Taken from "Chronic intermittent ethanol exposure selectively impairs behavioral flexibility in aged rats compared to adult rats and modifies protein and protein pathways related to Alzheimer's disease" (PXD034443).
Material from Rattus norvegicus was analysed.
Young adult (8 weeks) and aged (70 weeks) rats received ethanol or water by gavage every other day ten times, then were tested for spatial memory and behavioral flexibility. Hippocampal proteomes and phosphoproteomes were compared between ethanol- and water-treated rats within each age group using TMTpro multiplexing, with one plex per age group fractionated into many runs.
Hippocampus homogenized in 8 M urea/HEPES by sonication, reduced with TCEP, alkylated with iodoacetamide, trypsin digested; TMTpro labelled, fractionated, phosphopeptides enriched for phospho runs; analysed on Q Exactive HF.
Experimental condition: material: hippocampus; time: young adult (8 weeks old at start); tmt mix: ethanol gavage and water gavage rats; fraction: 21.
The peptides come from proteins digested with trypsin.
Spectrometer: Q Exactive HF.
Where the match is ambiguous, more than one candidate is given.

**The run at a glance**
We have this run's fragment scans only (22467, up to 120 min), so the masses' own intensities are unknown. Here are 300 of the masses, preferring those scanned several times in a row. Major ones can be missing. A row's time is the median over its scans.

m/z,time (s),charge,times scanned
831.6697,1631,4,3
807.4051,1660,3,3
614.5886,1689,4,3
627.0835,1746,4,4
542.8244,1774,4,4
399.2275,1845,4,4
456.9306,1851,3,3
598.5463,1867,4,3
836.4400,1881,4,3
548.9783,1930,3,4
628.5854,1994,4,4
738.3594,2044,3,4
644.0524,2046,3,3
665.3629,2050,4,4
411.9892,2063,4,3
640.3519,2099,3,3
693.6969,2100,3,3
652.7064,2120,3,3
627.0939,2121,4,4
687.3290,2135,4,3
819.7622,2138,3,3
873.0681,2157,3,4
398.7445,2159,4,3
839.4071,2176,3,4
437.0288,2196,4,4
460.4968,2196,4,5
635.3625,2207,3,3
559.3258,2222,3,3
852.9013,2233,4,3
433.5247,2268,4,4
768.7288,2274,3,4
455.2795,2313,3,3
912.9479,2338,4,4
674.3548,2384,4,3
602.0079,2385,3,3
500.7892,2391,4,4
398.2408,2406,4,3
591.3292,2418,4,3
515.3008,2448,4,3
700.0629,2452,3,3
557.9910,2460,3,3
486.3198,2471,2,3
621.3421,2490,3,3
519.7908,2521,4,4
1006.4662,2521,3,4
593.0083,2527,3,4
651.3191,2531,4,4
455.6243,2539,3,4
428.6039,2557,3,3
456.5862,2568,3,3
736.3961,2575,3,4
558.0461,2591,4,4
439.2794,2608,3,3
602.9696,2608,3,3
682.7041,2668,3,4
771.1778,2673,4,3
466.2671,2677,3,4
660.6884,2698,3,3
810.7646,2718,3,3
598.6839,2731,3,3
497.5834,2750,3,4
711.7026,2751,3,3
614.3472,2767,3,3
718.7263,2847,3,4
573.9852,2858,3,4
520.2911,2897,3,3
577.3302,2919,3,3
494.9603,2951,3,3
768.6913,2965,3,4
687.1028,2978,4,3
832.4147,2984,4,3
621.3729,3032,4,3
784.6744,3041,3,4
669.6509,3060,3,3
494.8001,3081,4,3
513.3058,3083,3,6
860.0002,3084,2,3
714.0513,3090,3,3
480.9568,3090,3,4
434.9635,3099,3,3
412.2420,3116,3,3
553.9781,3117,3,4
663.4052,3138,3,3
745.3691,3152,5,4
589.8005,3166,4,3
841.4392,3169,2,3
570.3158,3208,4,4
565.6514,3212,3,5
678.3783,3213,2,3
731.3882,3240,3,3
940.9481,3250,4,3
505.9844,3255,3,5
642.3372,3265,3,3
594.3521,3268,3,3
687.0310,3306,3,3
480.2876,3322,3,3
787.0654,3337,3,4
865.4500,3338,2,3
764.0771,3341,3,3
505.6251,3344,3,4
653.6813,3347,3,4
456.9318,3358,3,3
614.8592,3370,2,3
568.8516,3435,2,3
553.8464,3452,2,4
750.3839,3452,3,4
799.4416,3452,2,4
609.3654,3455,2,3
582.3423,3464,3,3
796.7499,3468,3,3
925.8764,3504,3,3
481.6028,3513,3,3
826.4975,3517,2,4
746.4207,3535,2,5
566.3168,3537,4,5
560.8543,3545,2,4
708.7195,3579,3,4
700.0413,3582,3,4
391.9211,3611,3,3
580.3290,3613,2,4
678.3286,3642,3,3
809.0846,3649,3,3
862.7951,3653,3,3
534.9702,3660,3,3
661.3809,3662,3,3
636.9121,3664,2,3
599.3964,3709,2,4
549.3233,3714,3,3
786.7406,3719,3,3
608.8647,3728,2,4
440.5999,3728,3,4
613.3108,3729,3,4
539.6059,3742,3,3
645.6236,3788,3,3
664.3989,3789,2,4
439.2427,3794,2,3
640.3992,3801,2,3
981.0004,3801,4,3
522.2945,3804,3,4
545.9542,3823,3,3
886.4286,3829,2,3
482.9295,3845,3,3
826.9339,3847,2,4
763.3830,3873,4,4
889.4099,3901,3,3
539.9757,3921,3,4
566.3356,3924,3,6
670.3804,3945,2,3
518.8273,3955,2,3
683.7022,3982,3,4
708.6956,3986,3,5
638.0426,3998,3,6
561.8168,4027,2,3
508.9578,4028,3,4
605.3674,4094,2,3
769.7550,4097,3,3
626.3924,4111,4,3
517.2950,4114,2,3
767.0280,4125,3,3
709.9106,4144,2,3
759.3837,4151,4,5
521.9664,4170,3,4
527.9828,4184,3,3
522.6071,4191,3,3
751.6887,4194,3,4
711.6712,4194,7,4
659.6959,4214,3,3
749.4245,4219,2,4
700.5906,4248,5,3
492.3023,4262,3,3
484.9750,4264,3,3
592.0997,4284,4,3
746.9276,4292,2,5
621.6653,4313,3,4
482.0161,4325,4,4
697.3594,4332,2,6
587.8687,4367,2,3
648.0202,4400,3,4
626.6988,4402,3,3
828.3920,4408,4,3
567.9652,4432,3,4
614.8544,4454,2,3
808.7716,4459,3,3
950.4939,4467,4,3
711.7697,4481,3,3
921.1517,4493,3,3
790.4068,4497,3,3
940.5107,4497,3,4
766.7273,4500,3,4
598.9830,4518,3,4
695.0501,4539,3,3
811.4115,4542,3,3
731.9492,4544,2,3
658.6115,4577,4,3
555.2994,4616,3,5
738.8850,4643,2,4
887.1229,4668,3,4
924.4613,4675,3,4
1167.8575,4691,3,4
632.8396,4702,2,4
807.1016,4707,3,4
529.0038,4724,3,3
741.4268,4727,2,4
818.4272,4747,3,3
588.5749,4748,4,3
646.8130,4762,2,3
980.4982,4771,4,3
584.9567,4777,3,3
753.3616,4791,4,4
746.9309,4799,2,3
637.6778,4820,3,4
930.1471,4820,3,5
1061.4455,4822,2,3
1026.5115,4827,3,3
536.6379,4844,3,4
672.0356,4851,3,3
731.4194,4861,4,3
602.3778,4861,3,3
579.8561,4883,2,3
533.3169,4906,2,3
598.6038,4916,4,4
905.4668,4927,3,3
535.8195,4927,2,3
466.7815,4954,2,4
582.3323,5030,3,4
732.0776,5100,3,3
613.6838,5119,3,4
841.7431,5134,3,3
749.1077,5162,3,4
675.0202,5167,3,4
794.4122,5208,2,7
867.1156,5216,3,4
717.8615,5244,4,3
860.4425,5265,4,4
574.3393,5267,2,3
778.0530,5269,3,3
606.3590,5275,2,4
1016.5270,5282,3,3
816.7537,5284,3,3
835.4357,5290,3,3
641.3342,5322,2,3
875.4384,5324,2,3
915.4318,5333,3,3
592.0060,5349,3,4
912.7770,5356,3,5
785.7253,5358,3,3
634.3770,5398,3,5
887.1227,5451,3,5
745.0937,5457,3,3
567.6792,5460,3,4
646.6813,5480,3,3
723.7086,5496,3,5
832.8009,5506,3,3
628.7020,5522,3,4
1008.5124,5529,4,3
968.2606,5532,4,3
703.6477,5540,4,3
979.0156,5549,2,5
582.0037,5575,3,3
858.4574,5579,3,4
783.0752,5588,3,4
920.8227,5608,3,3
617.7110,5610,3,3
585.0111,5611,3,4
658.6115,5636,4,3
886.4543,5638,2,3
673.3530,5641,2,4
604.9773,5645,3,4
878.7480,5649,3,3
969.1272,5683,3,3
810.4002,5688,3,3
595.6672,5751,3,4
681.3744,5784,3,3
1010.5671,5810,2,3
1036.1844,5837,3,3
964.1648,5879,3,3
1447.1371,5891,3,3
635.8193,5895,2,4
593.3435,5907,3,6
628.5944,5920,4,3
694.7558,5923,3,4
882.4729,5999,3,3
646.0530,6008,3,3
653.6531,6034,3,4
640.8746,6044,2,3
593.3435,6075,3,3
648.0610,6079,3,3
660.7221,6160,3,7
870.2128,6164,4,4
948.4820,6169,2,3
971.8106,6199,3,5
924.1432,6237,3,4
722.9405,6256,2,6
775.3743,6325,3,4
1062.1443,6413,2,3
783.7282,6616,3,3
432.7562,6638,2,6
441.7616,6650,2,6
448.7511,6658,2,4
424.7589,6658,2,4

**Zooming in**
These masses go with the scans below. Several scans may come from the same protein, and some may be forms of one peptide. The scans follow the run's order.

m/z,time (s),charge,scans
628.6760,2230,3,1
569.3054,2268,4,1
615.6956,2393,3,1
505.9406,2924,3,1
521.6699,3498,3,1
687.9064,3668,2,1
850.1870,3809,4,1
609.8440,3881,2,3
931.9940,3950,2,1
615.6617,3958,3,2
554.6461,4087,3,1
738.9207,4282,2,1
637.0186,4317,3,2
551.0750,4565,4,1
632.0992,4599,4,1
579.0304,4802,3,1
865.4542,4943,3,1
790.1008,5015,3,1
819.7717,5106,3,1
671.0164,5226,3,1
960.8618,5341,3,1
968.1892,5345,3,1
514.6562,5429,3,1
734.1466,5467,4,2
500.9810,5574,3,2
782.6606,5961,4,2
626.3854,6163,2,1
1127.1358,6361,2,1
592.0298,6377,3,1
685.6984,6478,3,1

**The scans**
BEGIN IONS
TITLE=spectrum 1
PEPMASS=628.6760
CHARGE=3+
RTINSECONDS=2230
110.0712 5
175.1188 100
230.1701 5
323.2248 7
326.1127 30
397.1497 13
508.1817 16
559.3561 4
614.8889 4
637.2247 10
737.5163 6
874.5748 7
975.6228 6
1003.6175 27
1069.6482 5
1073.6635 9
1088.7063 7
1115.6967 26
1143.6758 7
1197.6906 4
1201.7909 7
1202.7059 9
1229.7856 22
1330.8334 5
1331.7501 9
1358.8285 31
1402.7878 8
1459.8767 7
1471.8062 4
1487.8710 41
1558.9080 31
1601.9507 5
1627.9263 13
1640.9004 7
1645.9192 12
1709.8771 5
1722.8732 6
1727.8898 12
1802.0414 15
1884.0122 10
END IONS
Possible sequences:
1. (+304.21)-K(+304.21)HELLEEAC(+47.98)R | fairly high, 90%
From: Liprin-alpha-3 (Ppfia3, Q91Z79)
Marked peaks:
110.0712 imm H
175.1188 y1
326.1127 y2
397.1497 y3
508.1817 y4-H2O
637.2247 y5-H2O
737.5163 b1
874.5748 b2
975.6228 a3
1003.6175 b3
1201.7909 a5
1229.7856 b5
1330.8334 a6
1358.8285 b6
1459.8767 a7
1487.8710 b7
1558.9080 b8
1884.0122 precursor

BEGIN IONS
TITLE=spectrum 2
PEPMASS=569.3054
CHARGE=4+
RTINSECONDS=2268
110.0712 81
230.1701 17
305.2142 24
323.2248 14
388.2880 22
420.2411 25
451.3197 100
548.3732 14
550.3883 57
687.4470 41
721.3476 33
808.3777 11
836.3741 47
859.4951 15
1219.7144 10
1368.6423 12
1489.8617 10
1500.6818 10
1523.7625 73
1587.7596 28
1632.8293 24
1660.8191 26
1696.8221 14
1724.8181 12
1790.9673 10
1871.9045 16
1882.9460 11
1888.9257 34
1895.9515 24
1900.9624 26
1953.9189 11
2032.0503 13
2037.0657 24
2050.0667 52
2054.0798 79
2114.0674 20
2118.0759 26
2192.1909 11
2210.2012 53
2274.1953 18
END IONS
Possible sequences:
1. (+304.21)-DWDDM(+15.99)K(+304.21)GDHVK(+304.21) | high, 99%
From: Tyrosine-protein kinase Fyn (Fyn, Q62844)
Marked peaks:
110.0712 imm H
305.2142 tag ion
420.2411 b1
451.3197 y1
550.3883 y2
687.4470 y3
721.3476 b3
808.3777 a4
836.3741 b4
859.4951 y5
1489.8617 y8-CH4SO
1523.7625 b8-CH4SO
1587.7596 b8
1660.8191 b9-CH4SO
1696.8221 a9
1724.8181 b9
1790.9673 y10-CH4SO
2274.1953 precursor

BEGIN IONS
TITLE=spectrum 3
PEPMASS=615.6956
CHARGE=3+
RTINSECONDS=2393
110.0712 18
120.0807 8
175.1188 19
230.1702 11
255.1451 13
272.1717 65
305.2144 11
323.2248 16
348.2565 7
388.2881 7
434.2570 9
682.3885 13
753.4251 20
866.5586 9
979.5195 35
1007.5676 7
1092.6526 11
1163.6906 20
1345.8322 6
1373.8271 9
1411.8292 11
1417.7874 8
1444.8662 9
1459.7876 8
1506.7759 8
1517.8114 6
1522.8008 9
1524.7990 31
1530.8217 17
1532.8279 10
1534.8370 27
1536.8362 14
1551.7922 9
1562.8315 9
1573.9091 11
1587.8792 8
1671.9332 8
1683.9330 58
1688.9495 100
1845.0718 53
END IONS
Possible sequences:
1. (+304.21)-EK(+304.21)PEAPLAEPR | high, 99%
From: Oligodendrocyte transcription factor 1 (Olig1, Q9WUQ3)
Marked peaks:
175.1188 y1
255.1451 y2-NH3
272.1717 y2
305.2144 tag ion
434.2570 b1
682.3885 y6
753.4251 y7
866.5586 b2
979.5195 y9
1092.6526 b4
1163.6906 b5
1345.8322 a7
1373.8271 b7
1411.8292 y10
1444.8662 b8
1573.9091 b9
1845.0718 precursor

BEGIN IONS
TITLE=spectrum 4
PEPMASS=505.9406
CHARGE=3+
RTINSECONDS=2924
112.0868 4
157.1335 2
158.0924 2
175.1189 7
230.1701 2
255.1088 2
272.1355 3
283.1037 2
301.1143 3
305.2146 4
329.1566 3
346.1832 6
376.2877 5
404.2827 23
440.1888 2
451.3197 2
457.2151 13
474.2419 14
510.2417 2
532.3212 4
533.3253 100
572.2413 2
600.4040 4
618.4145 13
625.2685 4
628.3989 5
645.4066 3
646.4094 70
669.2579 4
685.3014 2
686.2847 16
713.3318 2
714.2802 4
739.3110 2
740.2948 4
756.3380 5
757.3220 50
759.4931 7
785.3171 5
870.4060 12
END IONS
Possible sequences:
1. (+304.21)-VEIIAN(-17.03)DQGNR | very low, 35%
2. (+304.21)-VEIIANDQ(-17.03)GNR | very low, 25%
3. (+304.21)-VEIIANDQGN(-17.03)R | very low, 15%
The peaks do not settle the modification site.
From: Heat shock cognate 71 kDa protein (Hspa8, P63018) (or a close relative), if the peptide is right
Marked peaks (best match):
112.0868 imm R-NH3
158.0924 y1-NH3
175.1189 y1
272.1355 y2-NH3
301.1143 int DQG
305.2146 tag ion
329.1566 y3-NH3
346.1832 y3
376.2877 a1
404.2827 b1
457.2151 y4-NH3
474.2419 y4
533.3253 b2
572.2413 y5-NH3
618.4145 a3
628.3989 b3-H2O
646.4094 b3
669.2579 y6-NH3
686.2847 y6
739.3110 y7-H2O
740.2948 y7-NH3
757.3220 y7
759.4931 b4
870.4060 y8

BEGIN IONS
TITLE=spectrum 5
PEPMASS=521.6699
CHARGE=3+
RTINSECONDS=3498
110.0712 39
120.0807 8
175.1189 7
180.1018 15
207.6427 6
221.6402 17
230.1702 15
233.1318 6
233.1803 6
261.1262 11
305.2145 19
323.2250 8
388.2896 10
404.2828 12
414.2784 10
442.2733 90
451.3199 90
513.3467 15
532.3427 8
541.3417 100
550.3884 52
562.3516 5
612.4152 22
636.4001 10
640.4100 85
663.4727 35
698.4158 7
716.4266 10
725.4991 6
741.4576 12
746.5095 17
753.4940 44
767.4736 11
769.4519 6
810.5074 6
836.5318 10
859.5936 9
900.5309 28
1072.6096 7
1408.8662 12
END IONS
Possible sequences:
1. (+304.21)-HVVLM(+15.99)LVK(+304.21) | high, 99%
From: Cortactin-binding protein 2 (Cttnbp2, Q2IBD4)
Marked peaks:
110.0712 imm H
221.6402 b1(2+)
233.1318 int LM(+15.99)-CO
261.1262 int LM(+15.99)
305.2145 tag ion
414.2784 a1
442.2733 b1
451.3199 y1
513.3467 a2
541.3417 b2
550.3884 y2
612.4152 a3
640.4100 b3
663.4727 y3
725.4991 a4
746.5095 y4-CH4SO
753.4940 b4
810.5074 y4
836.5318 b5-CH4SO
859.5936 y5-CH4SO
900.5309 b5

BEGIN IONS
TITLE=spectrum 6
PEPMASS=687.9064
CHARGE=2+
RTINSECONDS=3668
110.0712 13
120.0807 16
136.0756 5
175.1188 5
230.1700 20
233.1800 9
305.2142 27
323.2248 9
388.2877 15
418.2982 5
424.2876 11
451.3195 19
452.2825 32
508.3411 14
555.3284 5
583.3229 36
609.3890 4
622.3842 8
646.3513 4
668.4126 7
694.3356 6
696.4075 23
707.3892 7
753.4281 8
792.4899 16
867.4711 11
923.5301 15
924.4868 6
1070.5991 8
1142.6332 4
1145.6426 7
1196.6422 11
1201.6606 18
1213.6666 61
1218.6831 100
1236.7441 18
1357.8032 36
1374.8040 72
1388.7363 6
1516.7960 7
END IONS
Possible sequences:
1. (+304.21)-FMIGNGK(+304.21) | high, 99%
From: Sterol-4-alpha-carboxylate 3-dehydrogenase, decarboxylating (Nsdhl, Q5PPL3)
Marked peaks:
120.0807 imm F
305.2142 tag ion
424.2876 a1
451.3195 y1
452.2825 b1
508.3411 y2
555.3284 a2
583.3229 b2
622.3842 y3
668.4126 a3
696.4075 b3
753.4281 b4
792.4899 y5
867.4711 b5
923.5301 y6
924.4868 b6
1374.8040 precursor

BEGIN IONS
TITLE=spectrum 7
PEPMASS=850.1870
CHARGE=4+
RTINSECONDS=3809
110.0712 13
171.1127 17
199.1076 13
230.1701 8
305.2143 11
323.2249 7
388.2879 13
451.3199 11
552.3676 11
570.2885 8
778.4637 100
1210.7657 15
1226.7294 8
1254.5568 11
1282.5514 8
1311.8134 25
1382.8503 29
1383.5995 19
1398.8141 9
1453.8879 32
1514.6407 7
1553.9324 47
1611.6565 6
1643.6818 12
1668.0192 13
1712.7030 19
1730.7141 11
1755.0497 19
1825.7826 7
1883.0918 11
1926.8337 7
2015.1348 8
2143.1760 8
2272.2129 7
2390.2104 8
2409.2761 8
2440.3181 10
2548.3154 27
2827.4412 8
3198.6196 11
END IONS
Possible sequences:
1. TPTGNVWMTHEEMESLTAATK(+304.21)PETK(+304.21) | high, 99%
From: Liprin-alpha-3 (Ppfia3, Q91Z79)
Marked peaks:
110.0712 imm H
171.1127 a2
199.1076 b2
305.2143 tag ion
451.3199 y1
552.3676 y2
570.2885 b6
778.4637 y4
1210.7657 y5
1254.5568 b11
1311.8134 y6
1382.8503 y7
1383.5995 b12
1453.8879 y8
1514.6407 b13
1643.6818 b14
1668.0192 y10
1712.7030 b15-H2O
1730.7141 b15
1755.0497 y11
1825.7826 b16-H2O
1926.8337 b17-H2O
2015.1348 y13

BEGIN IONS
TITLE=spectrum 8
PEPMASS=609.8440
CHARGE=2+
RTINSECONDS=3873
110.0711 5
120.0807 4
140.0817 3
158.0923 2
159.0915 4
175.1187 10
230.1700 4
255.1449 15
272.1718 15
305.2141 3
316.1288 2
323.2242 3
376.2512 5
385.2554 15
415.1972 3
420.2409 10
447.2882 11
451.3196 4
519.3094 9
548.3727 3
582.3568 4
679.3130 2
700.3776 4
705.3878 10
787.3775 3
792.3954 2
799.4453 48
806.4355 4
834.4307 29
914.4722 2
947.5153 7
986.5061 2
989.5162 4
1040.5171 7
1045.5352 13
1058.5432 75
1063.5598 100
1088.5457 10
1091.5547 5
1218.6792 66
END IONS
Possible sequences:
1. (+304.21)-DVWEIPR | high, 99%
From: Tyrosine-protein kinase Fyn (Fyn, Q62844)
Marked peaks:
158.0923 y1-NH3
159.0915 imm W
175.1187 y1
255.1449 y2-NH3
272.1718 y2
305.2141 tag ion
385.2554 y3
415.1972 int VWE
420.2409 b1
519.3094 b2
700.3776 y5
705.3878 b3
799.4453 y6
806.4355 a4
834.4307 b4
947.5153 b5
1218.6792 precursor

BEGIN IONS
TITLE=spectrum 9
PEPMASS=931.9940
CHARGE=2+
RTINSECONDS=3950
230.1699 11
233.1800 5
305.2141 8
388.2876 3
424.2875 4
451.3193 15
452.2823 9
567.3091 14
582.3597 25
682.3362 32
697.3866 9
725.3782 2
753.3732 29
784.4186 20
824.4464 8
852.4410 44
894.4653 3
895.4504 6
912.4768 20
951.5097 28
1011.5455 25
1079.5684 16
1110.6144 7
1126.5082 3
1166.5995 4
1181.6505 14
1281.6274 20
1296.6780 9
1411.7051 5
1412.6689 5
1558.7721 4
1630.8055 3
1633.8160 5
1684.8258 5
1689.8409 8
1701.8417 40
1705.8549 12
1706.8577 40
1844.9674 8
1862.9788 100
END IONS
Possible sequences:
1. (+304.21)-FDDAVVQSDMK(+304.21) | high, 99%
From: Heat shock cognate 71 kDa protein (Hspa8, P63018)
Marked peaks:
305.2141 tag ion
424.2875 a1
451.3193 y1
452.2823 b1
567.3091 b2
582.3597 y2
682.3362 b3
697.3866 y3
725.3782 a4
753.3732 b4
784.4186 y4
824.4464 a5
852.4410 b5
894.4653 y5-H2O
895.4504 y5-NH3
912.4768 y5
951.5097 b6
1011.5455 y6
1079.5684 b7
1110.6144 y7
1166.5995 b8
1181.6505 y8
1281.6274 b9
1296.6780 y9
1411.7051 y10
1412.6689 b10
1862.9788 precursor

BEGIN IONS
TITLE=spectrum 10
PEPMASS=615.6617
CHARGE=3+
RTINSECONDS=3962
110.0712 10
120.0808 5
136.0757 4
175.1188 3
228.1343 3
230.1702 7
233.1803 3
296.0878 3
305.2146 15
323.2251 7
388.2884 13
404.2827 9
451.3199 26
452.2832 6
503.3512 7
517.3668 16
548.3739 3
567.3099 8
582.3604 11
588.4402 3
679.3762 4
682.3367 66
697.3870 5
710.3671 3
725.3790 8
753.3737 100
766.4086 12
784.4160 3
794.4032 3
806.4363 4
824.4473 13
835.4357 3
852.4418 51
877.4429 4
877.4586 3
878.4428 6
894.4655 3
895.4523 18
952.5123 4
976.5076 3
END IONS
Relative to scan 9, this peptide measures about 18.01 Da lighter. The peaks in common include scan 9's b1, b2, b3, b4, b5, y1, y2 and y3. Moved by the same mass: scan 9's y4 to 766.4086, y5 to 894.4655.
Possible sequences:
1. (+304.21)-FDDAVVQS(-18.01)DMK(+304.21) | medium, 80%
2. (+304.21)-FDDAVVQSD(-18.01)MK(+304.21) | very low, 5%
The peaks do not settle the modification site.
From: Heat shock cognate 71 kDa protein (Hspa8, P63018)
Marked peaks (best match):
120.0808 imm F
228.1343 int VQ
305.2146 tag ion
451.3199 y1
452.2832 b1
567.3099 b2
582.3604 y2
679.3762 y3-H2O
682.3367 b3
697.3870 y3
725.3790 a4
753.3737 b4
766.4086 y4
824.4473 a5
852.4418 b5
877.4429 y5-NH3
894.4655 y5
976.5076 y6-NH3

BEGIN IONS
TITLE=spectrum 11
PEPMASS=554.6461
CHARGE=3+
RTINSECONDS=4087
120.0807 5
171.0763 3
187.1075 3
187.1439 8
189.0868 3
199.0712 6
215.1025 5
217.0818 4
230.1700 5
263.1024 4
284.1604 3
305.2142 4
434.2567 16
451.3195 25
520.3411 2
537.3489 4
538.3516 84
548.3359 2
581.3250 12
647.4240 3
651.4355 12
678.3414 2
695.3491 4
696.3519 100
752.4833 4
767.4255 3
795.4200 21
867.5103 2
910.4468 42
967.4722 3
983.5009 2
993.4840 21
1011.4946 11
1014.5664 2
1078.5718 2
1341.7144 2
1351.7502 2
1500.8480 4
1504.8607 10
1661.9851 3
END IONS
Possible sequences:
1. (+304.21)-EFDVDTLSK(+304.21) | high, 99%
From: Cortactin-binding protein 2 (Cttnbp2, Q2IBD4)
Marked peaks:
120.0807 imm F
187.1075 int DV-CO
189.0868 int DT-CO
199.0712 int DT-H2O
215.1025 int DV
217.0818 int DT
263.1024 int FD
305.2142 tag ion
434.2567 b1
451.3195 y1
520.3411 y2-H2O
538.3516 y2
581.3250 b2
651.4355 y3
678.3414 b3-H2O
696.3519 b3
752.4833 y4
767.4255 a4
795.4200 b4
867.5103 y5
910.4468 b5
983.5009 a6
993.4840 b6-H2O
1011.4946 b6

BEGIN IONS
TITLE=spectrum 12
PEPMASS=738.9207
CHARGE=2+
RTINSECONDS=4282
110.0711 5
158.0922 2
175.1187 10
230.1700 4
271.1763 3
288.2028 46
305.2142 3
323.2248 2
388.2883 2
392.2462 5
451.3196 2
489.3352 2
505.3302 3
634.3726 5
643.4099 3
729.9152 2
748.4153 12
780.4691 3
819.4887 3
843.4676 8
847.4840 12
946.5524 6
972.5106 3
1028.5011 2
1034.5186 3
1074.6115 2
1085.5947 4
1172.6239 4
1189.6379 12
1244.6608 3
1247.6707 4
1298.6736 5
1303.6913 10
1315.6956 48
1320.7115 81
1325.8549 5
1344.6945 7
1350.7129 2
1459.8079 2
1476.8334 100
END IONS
Possible sequences:
1. (+304.21)-SIENVVQDLR | high, 99%
From: Tryptophan 5-hydroxylase 2 (Tph2, Q8CGU9)
Marked peaks:
158.0922 y1-NH3
175.1187 y1
271.1763 y2-NH3
288.2028 y2
305.2142 tag ion
392.2462 b1
505.3302 b2
634.3726 b3
729.9152 precursor-H2O(2+)
748.4153 b4
819.4887 a5
843.4676 y7
847.4840 b5
946.5524 b6
972.5106 y8
1074.6115 b7
1085.5947 y9
1189.6379 b8
1476.8334 precursor

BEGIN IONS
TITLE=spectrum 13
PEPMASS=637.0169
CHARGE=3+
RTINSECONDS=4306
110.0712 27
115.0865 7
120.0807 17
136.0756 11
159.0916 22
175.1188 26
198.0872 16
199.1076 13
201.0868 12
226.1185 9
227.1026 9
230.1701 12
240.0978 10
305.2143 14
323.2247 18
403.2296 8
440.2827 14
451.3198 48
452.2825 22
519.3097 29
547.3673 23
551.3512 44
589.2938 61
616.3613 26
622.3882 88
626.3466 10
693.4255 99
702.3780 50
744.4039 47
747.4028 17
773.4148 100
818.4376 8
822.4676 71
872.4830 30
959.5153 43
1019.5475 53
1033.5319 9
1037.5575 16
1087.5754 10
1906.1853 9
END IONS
Possible sequences:
1. (+304.21)-FVAAEQSVALGEEVR | high, 99%
From: a variant or close relative of Heat shock 70 kDa protein 12A (Hspa12a, A0A8I6A691)
Marked peaks:
120.0807 imm F
175.1188 y1
201.0868 int AE
305.2143 tag ion
403.2296 y3
452.2825 b1
551.3512 b2
589.2938 y5
622.3882 b3
693.4255 b4
702.3780 y6
773.4148 y7
822.4676 b5
872.4830 y8
959.5153 y9
1019.5475 b7-H2O
1037.5575 b7
1087.5754 y10

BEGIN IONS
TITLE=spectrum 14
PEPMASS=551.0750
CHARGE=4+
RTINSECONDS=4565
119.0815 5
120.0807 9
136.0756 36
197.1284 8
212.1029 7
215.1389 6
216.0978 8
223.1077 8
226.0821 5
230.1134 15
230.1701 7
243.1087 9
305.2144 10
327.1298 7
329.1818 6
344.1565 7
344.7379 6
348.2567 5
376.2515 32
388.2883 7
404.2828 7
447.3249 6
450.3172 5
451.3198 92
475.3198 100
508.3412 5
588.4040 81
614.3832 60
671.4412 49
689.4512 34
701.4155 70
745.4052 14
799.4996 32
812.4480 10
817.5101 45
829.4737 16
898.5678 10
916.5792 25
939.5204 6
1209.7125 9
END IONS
Possible sequences:
1. (+304.21)-AVLTQVLTNQQSYK(+304.21) | high, 99%
From: E3 ubiquitin-protein ligase (Ubr3, D4A7F0)
Marked peaks:
136.0756 imm Y
197.1284 int LT-H2O
212.1029 int TQ-H2O
215.1389 int LT
216.0978 int TN
230.1134 int TQ
243.1087 int NQ
305.2144 tag ion
329.1818 int TQV
344.1565 int TNQ
348.2567 a1
376.2515 b1
447.3249 a2
451.3198 y1
475.3198 b2
588.4040 b3
614.3832 y2
671.4412 b4-H2O
689.4512 b4
701.4155 y3
799.4996 b5-H2O
812.4480 y4-NH3
817.5101 b5
829.4737 y4
898.5678 b6-H2O
916.5792 b6
939.5204 y5-H2O

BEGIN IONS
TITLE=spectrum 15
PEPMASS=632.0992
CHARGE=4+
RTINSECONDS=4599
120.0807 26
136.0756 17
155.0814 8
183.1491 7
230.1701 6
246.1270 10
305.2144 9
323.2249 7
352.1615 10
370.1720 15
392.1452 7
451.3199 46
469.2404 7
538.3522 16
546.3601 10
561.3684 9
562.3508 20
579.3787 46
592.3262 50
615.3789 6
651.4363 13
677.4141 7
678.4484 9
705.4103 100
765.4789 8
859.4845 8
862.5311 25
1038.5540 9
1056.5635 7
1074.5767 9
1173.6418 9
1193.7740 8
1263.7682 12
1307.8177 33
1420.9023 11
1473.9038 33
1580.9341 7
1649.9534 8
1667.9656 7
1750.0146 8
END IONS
Possible sequences:
1. (+304.21)-ASELPGSQVVFEDPSVQK(+304.21) | high, 99%
From: Na(+)/citrate cotransporter (Slc13a5, Q8CJ44)
Marked peaks:
120.0807 imm F
155.0814 int PG
305.2144 tag ion
370.1720 int PGSQ
392.1452 int FED
451.3199 y1
469.2404 int PGSQV
561.3684 y2-H2O
562.3508 y2-NH3
579.3787 y2
592.3262 b3
677.4141 a4
678.4484 y3
705.4103 b4
765.4789 y4
859.4845 b6
862.5311 y5
1056.5635 b8-H2O
1074.5767 b8
1173.6418 b9

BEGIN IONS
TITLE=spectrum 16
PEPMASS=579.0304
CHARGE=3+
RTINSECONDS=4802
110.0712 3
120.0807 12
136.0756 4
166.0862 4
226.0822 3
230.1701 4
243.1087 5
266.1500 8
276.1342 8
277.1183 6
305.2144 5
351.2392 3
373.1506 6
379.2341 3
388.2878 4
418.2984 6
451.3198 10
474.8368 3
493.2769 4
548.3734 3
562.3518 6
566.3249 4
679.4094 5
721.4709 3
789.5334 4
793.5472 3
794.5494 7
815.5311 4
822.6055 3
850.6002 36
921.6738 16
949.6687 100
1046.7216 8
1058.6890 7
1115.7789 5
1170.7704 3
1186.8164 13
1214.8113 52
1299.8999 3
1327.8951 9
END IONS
Possible sequences:
1. (+304.21)-FNIIQPGPIK(+304.21) | fairly high, 90%
From: 2,4-dienoyl-CoA reductase [(3E)-enoyl-CoA-producing], mitochondrial (Decr1, Q64591)
Marked peaks:
120.0807 imm F
305.2144 tag ion
451.3198 y1
566.3249 b2
679.4094 b3
815.5311 y5

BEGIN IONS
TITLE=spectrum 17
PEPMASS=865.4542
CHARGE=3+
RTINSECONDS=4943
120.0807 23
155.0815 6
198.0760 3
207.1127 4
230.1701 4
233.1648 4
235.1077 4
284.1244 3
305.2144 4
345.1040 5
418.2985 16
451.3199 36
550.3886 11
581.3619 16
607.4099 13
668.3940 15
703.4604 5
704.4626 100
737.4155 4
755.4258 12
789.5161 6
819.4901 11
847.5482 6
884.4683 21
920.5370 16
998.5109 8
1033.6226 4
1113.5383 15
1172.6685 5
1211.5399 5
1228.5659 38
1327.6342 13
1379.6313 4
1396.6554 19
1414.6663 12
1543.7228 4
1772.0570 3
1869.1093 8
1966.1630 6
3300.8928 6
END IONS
Possible sequences:
1. (+304.21)-IYSSENDDVSFITDPGVK(+304.21) | high, 99%
From: Heat shock 70 kDa protein 12A (Hspa12a, A0A8I6A691)
Marked peaks:
120.0807 imm F
155.0815 int PG
207.1127 int SF-CO
235.1077 int SF
305.2144 tag ion
345.1040 int NDD
418.2985 b1
451.3199 y1
550.3886 y2
581.3619 b2
607.4099 y3
668.3940 b3
704.4626 y4
737.4155 b4-H2O
755.4258 b4
819.4901 y5
884.4683 b5
920.5370 y6
998.5109 b6
1033.6226 y7
1113.5383 b7
1211.5399 b8-NH3
1228.5659 b8
1327.6342 b9
1396.6554 b10-H2O
1414.6663 b10
1543.7228 b11-H2O

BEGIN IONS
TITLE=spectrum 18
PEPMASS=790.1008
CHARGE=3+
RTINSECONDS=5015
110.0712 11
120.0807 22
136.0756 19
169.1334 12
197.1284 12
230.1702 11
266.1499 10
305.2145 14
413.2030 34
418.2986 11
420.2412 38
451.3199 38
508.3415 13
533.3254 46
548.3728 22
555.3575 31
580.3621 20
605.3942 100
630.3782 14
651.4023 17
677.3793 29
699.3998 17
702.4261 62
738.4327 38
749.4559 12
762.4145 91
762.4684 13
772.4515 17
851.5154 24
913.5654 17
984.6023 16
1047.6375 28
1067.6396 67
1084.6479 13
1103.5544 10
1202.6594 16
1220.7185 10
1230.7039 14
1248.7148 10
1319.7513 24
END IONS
Possible sequences:
1. (+304.21)-VGDTIPSVEVFEGEPGK(+304.21) | fairly high, 90%
From: Peroxiredoxin-5, mitochondrial (Prdx5, Q9R063)
Marked peaks:
120.0807 imm F
305.2145 tag ion
413.2030 int PSVE
451.3199 y1
508.3415 y2
605.3942 y3
677.3793 b4
772.4515 b5-H2O
1202.6594 b9
Looks chimeric with: (+304.21)-IHFPLATYAPVISAEK(+304.21) [z=3] - b2 555.3575, y2 580.3621, y3 651.4023, b3 702.4261, y4 738.4327, y5 851.5154, y7 1047.6375, b7 1084.6479

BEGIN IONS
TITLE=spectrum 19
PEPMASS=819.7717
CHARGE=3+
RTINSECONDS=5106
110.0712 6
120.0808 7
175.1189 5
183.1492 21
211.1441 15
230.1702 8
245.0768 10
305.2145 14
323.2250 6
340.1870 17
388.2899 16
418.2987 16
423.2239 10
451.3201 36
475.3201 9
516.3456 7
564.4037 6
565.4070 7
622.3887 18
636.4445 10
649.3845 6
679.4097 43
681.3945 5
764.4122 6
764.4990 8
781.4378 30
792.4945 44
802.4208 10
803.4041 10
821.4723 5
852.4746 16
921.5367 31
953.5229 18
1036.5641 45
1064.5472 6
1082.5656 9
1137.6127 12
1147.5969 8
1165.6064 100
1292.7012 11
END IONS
Possible sequences:
1. (+304.21)-LGFGLEDEPLETATK(+304.21)DN | high, 99%
From: Erlin-2 (Erlin2, B5DEH2)
Marked peaks:
120.0808 imm F
183.1492 int PL-CO
211.1441 int PL
245.0768 int ED
305.2145 tag ion
340.1870 int EPL
418.2987 b1
475.3201 b2
622.3887 b3
649.3845 int TK(+304.21)D
679.4097 b4
764.4122 y4-NH3
764.4990 a5
781.4378 y4
792.4945 b5
852.4746 y5
921.5367 b6
953.5229 y6
1036.5641 b7
1064.5472 y7-H2O
1082.5656 y7
1137.6127 a8
1147.5969 b8-H2O
1165.6064 b8
1292.7012 y9

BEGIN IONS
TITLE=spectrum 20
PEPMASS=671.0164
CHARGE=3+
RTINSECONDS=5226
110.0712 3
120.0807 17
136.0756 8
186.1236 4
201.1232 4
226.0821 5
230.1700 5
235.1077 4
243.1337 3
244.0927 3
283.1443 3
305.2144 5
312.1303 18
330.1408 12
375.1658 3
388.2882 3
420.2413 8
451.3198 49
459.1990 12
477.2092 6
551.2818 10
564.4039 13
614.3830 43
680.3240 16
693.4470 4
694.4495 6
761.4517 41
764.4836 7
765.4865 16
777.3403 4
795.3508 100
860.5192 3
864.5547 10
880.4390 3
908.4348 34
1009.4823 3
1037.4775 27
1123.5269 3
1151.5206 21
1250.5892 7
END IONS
Possible sequences:
1. (+304.21)-DMEDLENVFYK(+304.21) | high, 99%
From: Complement C2 (Q7TP05)
Marked peaks:
120.0807 imm F
136.0756 imm Y
226.0821 int EN-H2O
243.1337 int LE
244.0927 int EN
305.2144 tag ion
420.2413 b1
451.3198 y1
551.2818 b2
614.3830 y2
680.3240 b3
761.4517 y3
777.3403 b4-H2O
795.3508 b4
860.5192 y4
880.4390 a5
908.4348 b5
1009.4823 a6
1037.4775 b6
1123.5269 a7
1151.5206 b7
1250.5892 b8

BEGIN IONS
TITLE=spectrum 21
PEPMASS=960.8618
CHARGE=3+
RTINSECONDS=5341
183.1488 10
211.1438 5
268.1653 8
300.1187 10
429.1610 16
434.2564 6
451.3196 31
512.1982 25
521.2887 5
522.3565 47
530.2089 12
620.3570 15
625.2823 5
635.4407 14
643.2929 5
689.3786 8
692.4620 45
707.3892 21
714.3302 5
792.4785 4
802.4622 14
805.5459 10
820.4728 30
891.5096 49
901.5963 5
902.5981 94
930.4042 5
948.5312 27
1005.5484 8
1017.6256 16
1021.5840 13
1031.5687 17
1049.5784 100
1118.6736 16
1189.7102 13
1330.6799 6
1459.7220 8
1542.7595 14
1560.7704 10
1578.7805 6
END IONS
Possible sequences:
1. (+304.21)-ESVSLAGTPSDETLATDPLGLAK(+304.21) | high, 99%
From: Liprin-alpha-3 (Ppfia3, Q91Z79)
Marked peaks:
183.1488 int PL-CO
211.1438 int PL
268.1653 int PLG
300.1187 int PSD
429.1610 int PSDE
434.2564 b1
451.3196 y1
521.2887 b2
522.3565 y2
530.2089 int PSDET
620.3570 b3
635.4407 y3
643.2929 int PSDETL
689.3786 b4-H2O
692.4620 y4
707.3892 b4
792.4785 a5
802.4622 b5-H2O
805.5459 y5
820.4728 b5
891.5096 b6
902.5981 y6
948.5312 b7
1017.6256 y7
1021.5840 a8
1031.5687 b8-H2O
1049.5784 b8
1118.6736 y8
1189.7102 y9
1330.6799 b11-H2O
1459.7220 b12-H2O
1560.7704 b13-H2O
1578.7805 b13

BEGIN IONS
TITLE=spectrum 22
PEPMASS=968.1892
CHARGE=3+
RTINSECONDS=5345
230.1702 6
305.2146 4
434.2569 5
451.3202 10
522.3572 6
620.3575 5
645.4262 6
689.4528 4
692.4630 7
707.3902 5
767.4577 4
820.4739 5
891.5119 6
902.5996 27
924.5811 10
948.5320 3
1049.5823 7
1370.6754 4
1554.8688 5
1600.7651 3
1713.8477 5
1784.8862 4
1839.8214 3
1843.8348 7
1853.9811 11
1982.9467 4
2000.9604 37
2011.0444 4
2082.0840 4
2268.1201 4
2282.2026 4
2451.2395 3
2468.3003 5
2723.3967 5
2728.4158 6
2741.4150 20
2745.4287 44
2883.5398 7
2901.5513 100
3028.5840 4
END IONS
Relative to scan 21, this peptide measures about 21.98 Da heavier. The peaks in common include scan 21's b5, b6, b7, b8, y1, y2, y4 and y6. Shifted by that mass: that scan's b13 to 1600.7651.
Possible sequences:
1. (+304.21)-ESVSLAGTPSDETLATDPLGLAK(+304.21) with a sodium ion in place of a proton (+21.982 Da); the site is not settled | fairly high, 90%
From: Liprin-alpha-3 (Ppfia3, Q91Z79)
Marked peaks:
305.2146 tag ion
434.2569 b1
451.3202 y1
522.3572 y2
620.3575 b3
692.4630 y4
707.3902 b4
820.4739 b5
891.5119 b6
902.5996 y6
948.5320 b7
1049.5823 b8
1370.6754 b11
1600.7651 b13
1713.8477 b14
1784.8862 b15
1853.9811 y15
1982.9467 b17-H2O
2000.9604 b17
2268.1201 b20

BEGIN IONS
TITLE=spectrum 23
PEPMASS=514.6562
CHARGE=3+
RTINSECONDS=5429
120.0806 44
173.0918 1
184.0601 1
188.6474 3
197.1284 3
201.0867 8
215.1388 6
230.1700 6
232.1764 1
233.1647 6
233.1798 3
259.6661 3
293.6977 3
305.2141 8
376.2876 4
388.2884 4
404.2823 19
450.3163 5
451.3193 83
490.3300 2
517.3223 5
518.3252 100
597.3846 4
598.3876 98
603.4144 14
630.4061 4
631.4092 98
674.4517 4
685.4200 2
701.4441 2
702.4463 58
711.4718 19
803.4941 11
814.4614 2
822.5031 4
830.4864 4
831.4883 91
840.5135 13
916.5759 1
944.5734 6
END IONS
Possible sequences:
1. (+304.21)-VNLAELFK(+304.21) | high, 99%
From: Peroxiredoxin-5, mitochondrial (Prdx5, Q9R063)
Marked peaks:
120.0806 imm F
173.0918 int AE-CO
201.0867 int AE
305.2141 tag ion
376.2876 a1
404.2823 b1
451.3193 y1
490.3300 a2
518.3252 b2
598.3876 y2
603.4144 a3
631.4092 b3
674.4517 a4
685.4200 b4-NH3
702.4463 b4
711.4718 y3
803.4941 a5
814.4614 b5-NH3
822.5031 y4-H2O
831.4883 b5
840.5135 y4
916.5759 a6
944.5734 b6

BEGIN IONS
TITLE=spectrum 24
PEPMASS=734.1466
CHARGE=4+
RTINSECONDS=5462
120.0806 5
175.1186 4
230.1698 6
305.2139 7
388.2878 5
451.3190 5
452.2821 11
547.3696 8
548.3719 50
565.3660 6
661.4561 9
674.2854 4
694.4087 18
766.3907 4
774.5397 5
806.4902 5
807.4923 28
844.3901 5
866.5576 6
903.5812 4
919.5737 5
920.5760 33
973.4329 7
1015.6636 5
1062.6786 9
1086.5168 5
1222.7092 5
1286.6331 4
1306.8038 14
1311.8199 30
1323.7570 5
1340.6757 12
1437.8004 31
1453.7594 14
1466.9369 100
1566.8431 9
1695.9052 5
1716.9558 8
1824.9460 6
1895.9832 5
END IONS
Possible sequences:
1. (+304.21)-EK(+304.21)PVC(+57.02)TNPLSILEAVMAHC(+57.02)R | high, 99%
From: Cortactin-binding protein 2 (Cttnbp2, Q2IBD4)
Marked peaks:
175.1186 y1
305.2139 tag ion
674.2854 y5
844.3901 y7
866.5576 b2
973.4329 y8
1062.6786 b4
1086.5168 y9
1222.7092 b5
1286.6331 y11
1323.7570 b6
1437.8004 b7
1716.9558 b10-H2O

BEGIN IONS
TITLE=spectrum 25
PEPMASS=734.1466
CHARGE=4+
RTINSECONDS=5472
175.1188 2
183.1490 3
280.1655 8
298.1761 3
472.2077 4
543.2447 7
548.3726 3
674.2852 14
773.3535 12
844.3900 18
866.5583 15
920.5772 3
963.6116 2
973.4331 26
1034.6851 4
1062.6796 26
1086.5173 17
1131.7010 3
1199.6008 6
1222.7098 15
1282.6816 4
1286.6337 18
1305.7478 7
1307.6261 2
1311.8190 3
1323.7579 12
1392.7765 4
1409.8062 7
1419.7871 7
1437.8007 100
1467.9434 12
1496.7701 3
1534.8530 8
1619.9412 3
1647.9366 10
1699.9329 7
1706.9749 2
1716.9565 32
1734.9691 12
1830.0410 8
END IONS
The same precursor as scan 24 and at about the same time. The peaks in common include that scan's b6, b7, y1, y5, y7, y8, y9 and y11.
Possible sequences:
1. (+304.21)-EK(+304.21)PVC(+57.02)TNPLSILEAVMAHC(+57.02)R | high, 99%
From: Cortactin-binding protein 2 (Cttnbp2, Q2IBD4)
Marked peaks:
175.1188 y1
280.1655 int PLS-H2O
298.1761 int PLS
472.2077 y3
543.2447 y4
674.2852 y5
773.3535 y6
844.3900 y7
866.5583 b2
963.6116 b3
973.4331 y8
1034.6851 a4
1062.6796 b4
1086.5173 y9
1199.6008 y10
1222.7098 b5
1286.6337 y11
1305.7478 b6-H2O
1323.7579 b6
1409.8062 a7
1419.7871 b7-H2O
1437.8007 b7
1496.7701 y13
1534.8530 b8
1619.9412 a9
1647.9366 b9
1706.9749 a10
1716.9565 b10-H2O
1734.9691 b10
1830.0410 b11-H2O

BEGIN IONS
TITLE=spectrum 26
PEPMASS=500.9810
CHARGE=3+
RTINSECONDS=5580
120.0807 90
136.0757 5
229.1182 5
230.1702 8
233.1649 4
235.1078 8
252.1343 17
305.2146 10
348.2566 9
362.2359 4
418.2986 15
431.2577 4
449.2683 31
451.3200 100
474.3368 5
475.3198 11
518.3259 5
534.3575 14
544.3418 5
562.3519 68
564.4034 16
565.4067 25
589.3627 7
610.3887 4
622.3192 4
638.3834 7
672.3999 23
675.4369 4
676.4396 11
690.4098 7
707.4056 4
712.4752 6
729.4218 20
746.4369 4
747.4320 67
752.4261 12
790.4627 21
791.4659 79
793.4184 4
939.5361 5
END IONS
Possible sequences:
1. (+304.21)-GSLLDFLK(+304.21) | high, 99%
From: Tyrosine-protein kinase Fyn (Fyn, Q62844) (or a close relative)
Marked peaks:
120.0807 imm F
229.1182 int LD
305.2146 tag ion
362.2359 b1
431.2577 b2-H2O
449.2683 b2
451.3200 y1
518.3259 y6-NH3(2+)
534.3575 a3
544.3418 b3-H2O
562.3519 b3
564.4034 y2
675.4369 b4
790.4627 b5

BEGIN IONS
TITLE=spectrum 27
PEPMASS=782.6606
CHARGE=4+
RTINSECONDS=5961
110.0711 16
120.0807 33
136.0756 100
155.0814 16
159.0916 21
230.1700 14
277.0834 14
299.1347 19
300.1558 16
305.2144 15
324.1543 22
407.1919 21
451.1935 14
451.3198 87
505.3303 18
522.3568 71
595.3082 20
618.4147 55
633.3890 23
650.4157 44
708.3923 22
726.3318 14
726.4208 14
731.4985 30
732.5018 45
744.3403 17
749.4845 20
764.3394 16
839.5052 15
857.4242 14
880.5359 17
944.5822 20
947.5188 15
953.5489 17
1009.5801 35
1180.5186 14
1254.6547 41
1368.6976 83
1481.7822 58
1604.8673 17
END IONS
Possible sequences:
1. EGILSDEIYC(+57.02)PPETAVLLGSYAVQAK(+304.21) | fairly high, 90%
From: Ezrin (Ezr, P31977)
Marked peaks:
136.0756 imm Y
300.1558 b3
305.2144 tag ion
324.1543 int PPE
451.3198 y1
505.3303 y2-NH3
522.3568 y2
595.3082 int PPETAV
633.3890 y3-NH3
650.4157 y3
726.3318 b7-H2O
744.3403 b7
749.4845 y4
857.4242 b8
1180.5186 b10

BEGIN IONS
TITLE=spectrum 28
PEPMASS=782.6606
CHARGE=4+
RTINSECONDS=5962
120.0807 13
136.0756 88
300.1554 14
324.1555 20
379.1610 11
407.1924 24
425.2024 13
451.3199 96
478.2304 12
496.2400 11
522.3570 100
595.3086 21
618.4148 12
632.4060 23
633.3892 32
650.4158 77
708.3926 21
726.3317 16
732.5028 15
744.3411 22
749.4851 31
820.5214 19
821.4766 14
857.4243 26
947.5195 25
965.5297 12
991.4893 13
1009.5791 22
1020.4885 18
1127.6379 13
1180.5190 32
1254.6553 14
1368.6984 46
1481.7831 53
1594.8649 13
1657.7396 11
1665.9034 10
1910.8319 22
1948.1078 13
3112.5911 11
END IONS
The same precursor as scan 27 and at about the same time. Recurring here: scan 27's b3, b7, b8, b10, y1, y2, y3 and y4.
Possible sequences:
1. EGILSDEIYC(+57.02)PPETAVLLGSYAVQAK(+304.21) | fairly high, 90%
From: Ezrin (Ezr, P31977)
Marked peaks:
136.0756 imm Y
300.1554 b3
324.1555 int PPE
379.1610 int GSYA
425.2024 int PPET
451.3199 y1
496.2400 int PPETA
522.3570 y2
595.3086 int PPETAV
632.4060 y3-H2O
633.3892 y3-NH3
650.4158 y3
726.3317 b7-H2O
744.3411 b7
749.4851 y4
820.5214 y5
857.4243 b8
1020.4885 b9
1127.6379 y8
1180.5190 b10
1657.7396 b15-H2O
1948.1078 y16

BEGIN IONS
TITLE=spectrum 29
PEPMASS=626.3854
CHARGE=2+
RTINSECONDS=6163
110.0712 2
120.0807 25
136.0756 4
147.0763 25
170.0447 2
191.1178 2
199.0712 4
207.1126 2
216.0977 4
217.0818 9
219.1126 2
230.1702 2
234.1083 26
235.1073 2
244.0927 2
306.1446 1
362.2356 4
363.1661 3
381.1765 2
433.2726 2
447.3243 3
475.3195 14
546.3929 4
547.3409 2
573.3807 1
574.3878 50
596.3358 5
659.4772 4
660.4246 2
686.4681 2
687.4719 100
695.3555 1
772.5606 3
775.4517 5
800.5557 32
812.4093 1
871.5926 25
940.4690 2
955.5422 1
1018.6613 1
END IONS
Possible sequences: no confident match

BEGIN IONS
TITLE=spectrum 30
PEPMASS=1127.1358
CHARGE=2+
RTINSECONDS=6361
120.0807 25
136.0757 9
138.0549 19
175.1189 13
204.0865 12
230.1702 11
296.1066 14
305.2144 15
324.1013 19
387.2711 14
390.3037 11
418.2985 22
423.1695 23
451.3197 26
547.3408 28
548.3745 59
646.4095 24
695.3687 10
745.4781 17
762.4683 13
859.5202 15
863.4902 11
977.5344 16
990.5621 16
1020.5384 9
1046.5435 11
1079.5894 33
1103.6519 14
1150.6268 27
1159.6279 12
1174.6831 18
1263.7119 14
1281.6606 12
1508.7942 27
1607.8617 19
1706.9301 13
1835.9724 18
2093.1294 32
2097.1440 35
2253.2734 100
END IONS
Possible sequences:
1. (+304.21)-IEVVNMLAPYAVFDIVR | high, 99%
From: a variant or close relative of Erlin-2 (Erlin2, B5DEH2)
Marked peaks:
120.0807 imm F
136.0757 imm Y
175.1189 y1
305.2144 tag ion
387.2711 y3
390.3037 a1
418.2985 b1
547.3408 b2
646.4095 b3
745.4781 b4
859.5202 b5
990.5621 b6
1079.5894 y9
1103.6519 b7
1150.6268 y10
1174.6831 b8
1263.7119 y11
1508.7942 y13
1607.8617 y14
1706.9301 y15
1835.9724 y16
2253.2734 precursor

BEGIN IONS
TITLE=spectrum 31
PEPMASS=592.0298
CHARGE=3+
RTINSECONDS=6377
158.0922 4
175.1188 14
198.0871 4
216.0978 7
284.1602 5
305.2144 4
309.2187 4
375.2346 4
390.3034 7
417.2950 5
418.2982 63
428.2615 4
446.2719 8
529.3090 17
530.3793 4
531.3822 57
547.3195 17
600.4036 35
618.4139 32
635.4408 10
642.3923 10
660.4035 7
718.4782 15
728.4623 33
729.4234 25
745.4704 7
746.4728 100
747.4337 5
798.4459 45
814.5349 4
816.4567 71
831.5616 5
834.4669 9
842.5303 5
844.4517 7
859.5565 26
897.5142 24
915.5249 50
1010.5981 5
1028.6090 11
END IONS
Possible sequences: not identified

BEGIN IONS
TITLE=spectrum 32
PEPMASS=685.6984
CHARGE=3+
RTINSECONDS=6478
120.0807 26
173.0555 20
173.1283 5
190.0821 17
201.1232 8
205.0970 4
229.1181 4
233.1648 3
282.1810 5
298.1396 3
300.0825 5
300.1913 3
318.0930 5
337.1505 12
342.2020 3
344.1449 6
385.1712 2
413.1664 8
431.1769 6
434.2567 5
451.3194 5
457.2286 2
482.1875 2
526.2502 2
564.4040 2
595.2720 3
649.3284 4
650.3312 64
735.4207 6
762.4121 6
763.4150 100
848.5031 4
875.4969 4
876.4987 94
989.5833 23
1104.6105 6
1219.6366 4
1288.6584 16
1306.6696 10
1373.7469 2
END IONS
Possible sequences:
1. (+304.21)-ETDLLLDDSLVSLFGN | high, 99%
From: Peroxiredoxin-5, mitochondrial (Prdx5, Q9R063)
Marked peaks:
120.0807 imm F
173.0555 y2-NH3
173.1283 int SL-CO
190.0821 y2
201.1232 int SL
205.0970 int FG
229.1181 int DL
282.1810 int SLV-H2O
300.0825 int DDS-H2O
300.1913 int SLV
318.0930 int DDS
337.1505 y3
342.2020 int DLL
344.1449 int LDD
431.1769 int LDDS
434.2567 b1
457.2286 int LLDD
650.3312 b3
735.4207 a4
763.4150 b4
848.5031 a5
876.4987 b5
989.5833 b6
1104.6105 b7
1219.6366 b8
1288.6584 b9-H2O
1306.6696 b9

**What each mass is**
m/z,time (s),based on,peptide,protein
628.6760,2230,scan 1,(+304.21)-K(+304.21)HELLEEAC(+47.98)R,Ppfia3
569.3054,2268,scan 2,(+304.21)-DWDDM(+15.99)K(+304.21)GDHVK(+304.21),Fyn
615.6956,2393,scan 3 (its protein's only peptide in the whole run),(+304.21)-EK(+304.21)PEAPLAEPR,Olig1 (rests on one peptide)
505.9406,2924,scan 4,(+304.21)-VEIIAN(-17.03)DQGNR (only a guess),"Hspa8 (or a close relative), if the peptide is right"
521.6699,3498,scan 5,(+304.21)-HVVLM(+15.99)LVK(+304.21),Cttnbp2
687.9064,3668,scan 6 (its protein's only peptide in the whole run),(+304.21)-FMIGNGK(+304.21),Nsdhl (rests on one peptide)
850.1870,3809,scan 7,TPTGNVWMTHEEMESLTAATK(+304.21)PETK(+304.21),Ppfia3
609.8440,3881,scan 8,(+304.21)-DVWEIPR,Fyn
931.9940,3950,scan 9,(+304.21)-FDDAVVQSDMK(+304.21),Hspa8
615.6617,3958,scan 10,(+304.21)-FDDAVVQS(-18.01)DMK(+304.21) (site uncertain),Hspa8
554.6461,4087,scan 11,(+304.21)-EFDVDTLSK(+304.21),Cttnbp2
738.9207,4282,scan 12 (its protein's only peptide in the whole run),(+304.21)-SIENVVQDLR,Tph2 (rests on one peptide)
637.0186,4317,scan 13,(+304.21)-FVAAEQSVALGEEVR,a variant or close relative of Hspa12a
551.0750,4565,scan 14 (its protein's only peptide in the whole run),(+304.21)-AVLTQVLTNQQSYK(+304.21),Ubr3 (rests on one peptide)
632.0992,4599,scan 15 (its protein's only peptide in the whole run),(+304.21)-ASELPGSQVVFEDPSVQK(+304.21),Slc13a5 (rests on one peptide)
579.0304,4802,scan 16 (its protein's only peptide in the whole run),(+304.21)-FNIIQPGPIK(+304.21),Decr1 (rests on one peptide)
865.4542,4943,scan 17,(+304.21)-IYSSENDDVSFITDPGVK(+304.21),Hspa12a
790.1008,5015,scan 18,(+304.21)-VGDTIPSVEVFEGEPGK(+304.21),Prdx5
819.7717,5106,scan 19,(+304.21)-LGFGLEDEPLETATK(+304.21)DN,Erlin2
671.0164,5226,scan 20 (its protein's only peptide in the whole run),(+304.21)-DMEDLENVFYK(+304.21),Complement C2 (Q7TP05) (rests on one peptide)
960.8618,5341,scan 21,(+304.21)-ESVSLAGTPSDETLATDPLGLAK(+304.21),Ppfia3
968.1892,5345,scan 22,(+304.21)-ESVSLAGTPSDETLATDPLGLAK(+304.21) with a sodium ion in place of a proton (+21.982 Da); the site is not settled,Ppfia3
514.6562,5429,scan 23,(+304.21)-VNLAELFK(+304.21),Prdx5
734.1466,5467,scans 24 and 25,(+304.21)-EK(+304.21)PVC(+57.02)TNPLSILEAVMAHC(+57.02)R,Cttnbp2
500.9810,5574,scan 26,(+304.21)-GSLLDFLK(+304.21),Fyn (or a close relative)
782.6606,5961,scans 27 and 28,EGILSDEIYC(+57.02)PPETAVLLGSYAVQAK(+304.21),Ezr
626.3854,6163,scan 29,unlabelled,-
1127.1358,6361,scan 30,(+304.21)-IEVVNMLAPYAVFDIVR,a variant or close relative of Erlin2
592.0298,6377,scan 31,unlabelled,-
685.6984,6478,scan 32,(+304.21)-ETDLLLDDSLVSLFGN,Prdx5

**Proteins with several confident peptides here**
- Scans 1, 7, 21 and 22: 3 peptides of Liprin-alpha-3 (Ppfia3, Q91Z79). These scans cover residues 783-805, 819-828 and 913-937 of its 1192 residues.
- Scans 2, 8 and 26: 3 peptides of Tyrosine-protein kinase Fyn (Fyn, Q62844). These scans cover residues 191-201, 262-268 and 348-355 of its 537 residues. 1 of the peptides could also come from a close relative.
- Scans 5, 11, 24 and 25: 3 peptides of Cortactin-binding protein 2 (Cttnbp2, Q2IBD4). These scans cover residues 30-38, 99-118 and 168-175 of its 1649 residues.
- Scans 13 and 17: 2 peptides of Heat shock 70 kDa protein 12A (Hspa12a, A0A8I6A691) or of its close relatives.
- Scans 18, 23 and 32: 3 peptides of Peroxiredoxin-5, mitochondrial (Prdx5, Q9R063). These scans cover residues 57-73, 75-82 and 159-174 of its 213 residues.
- Scans 19 and 30: 2 peptides of Erlin-2 (Erlin2, B5DEH2) or of its close relatives.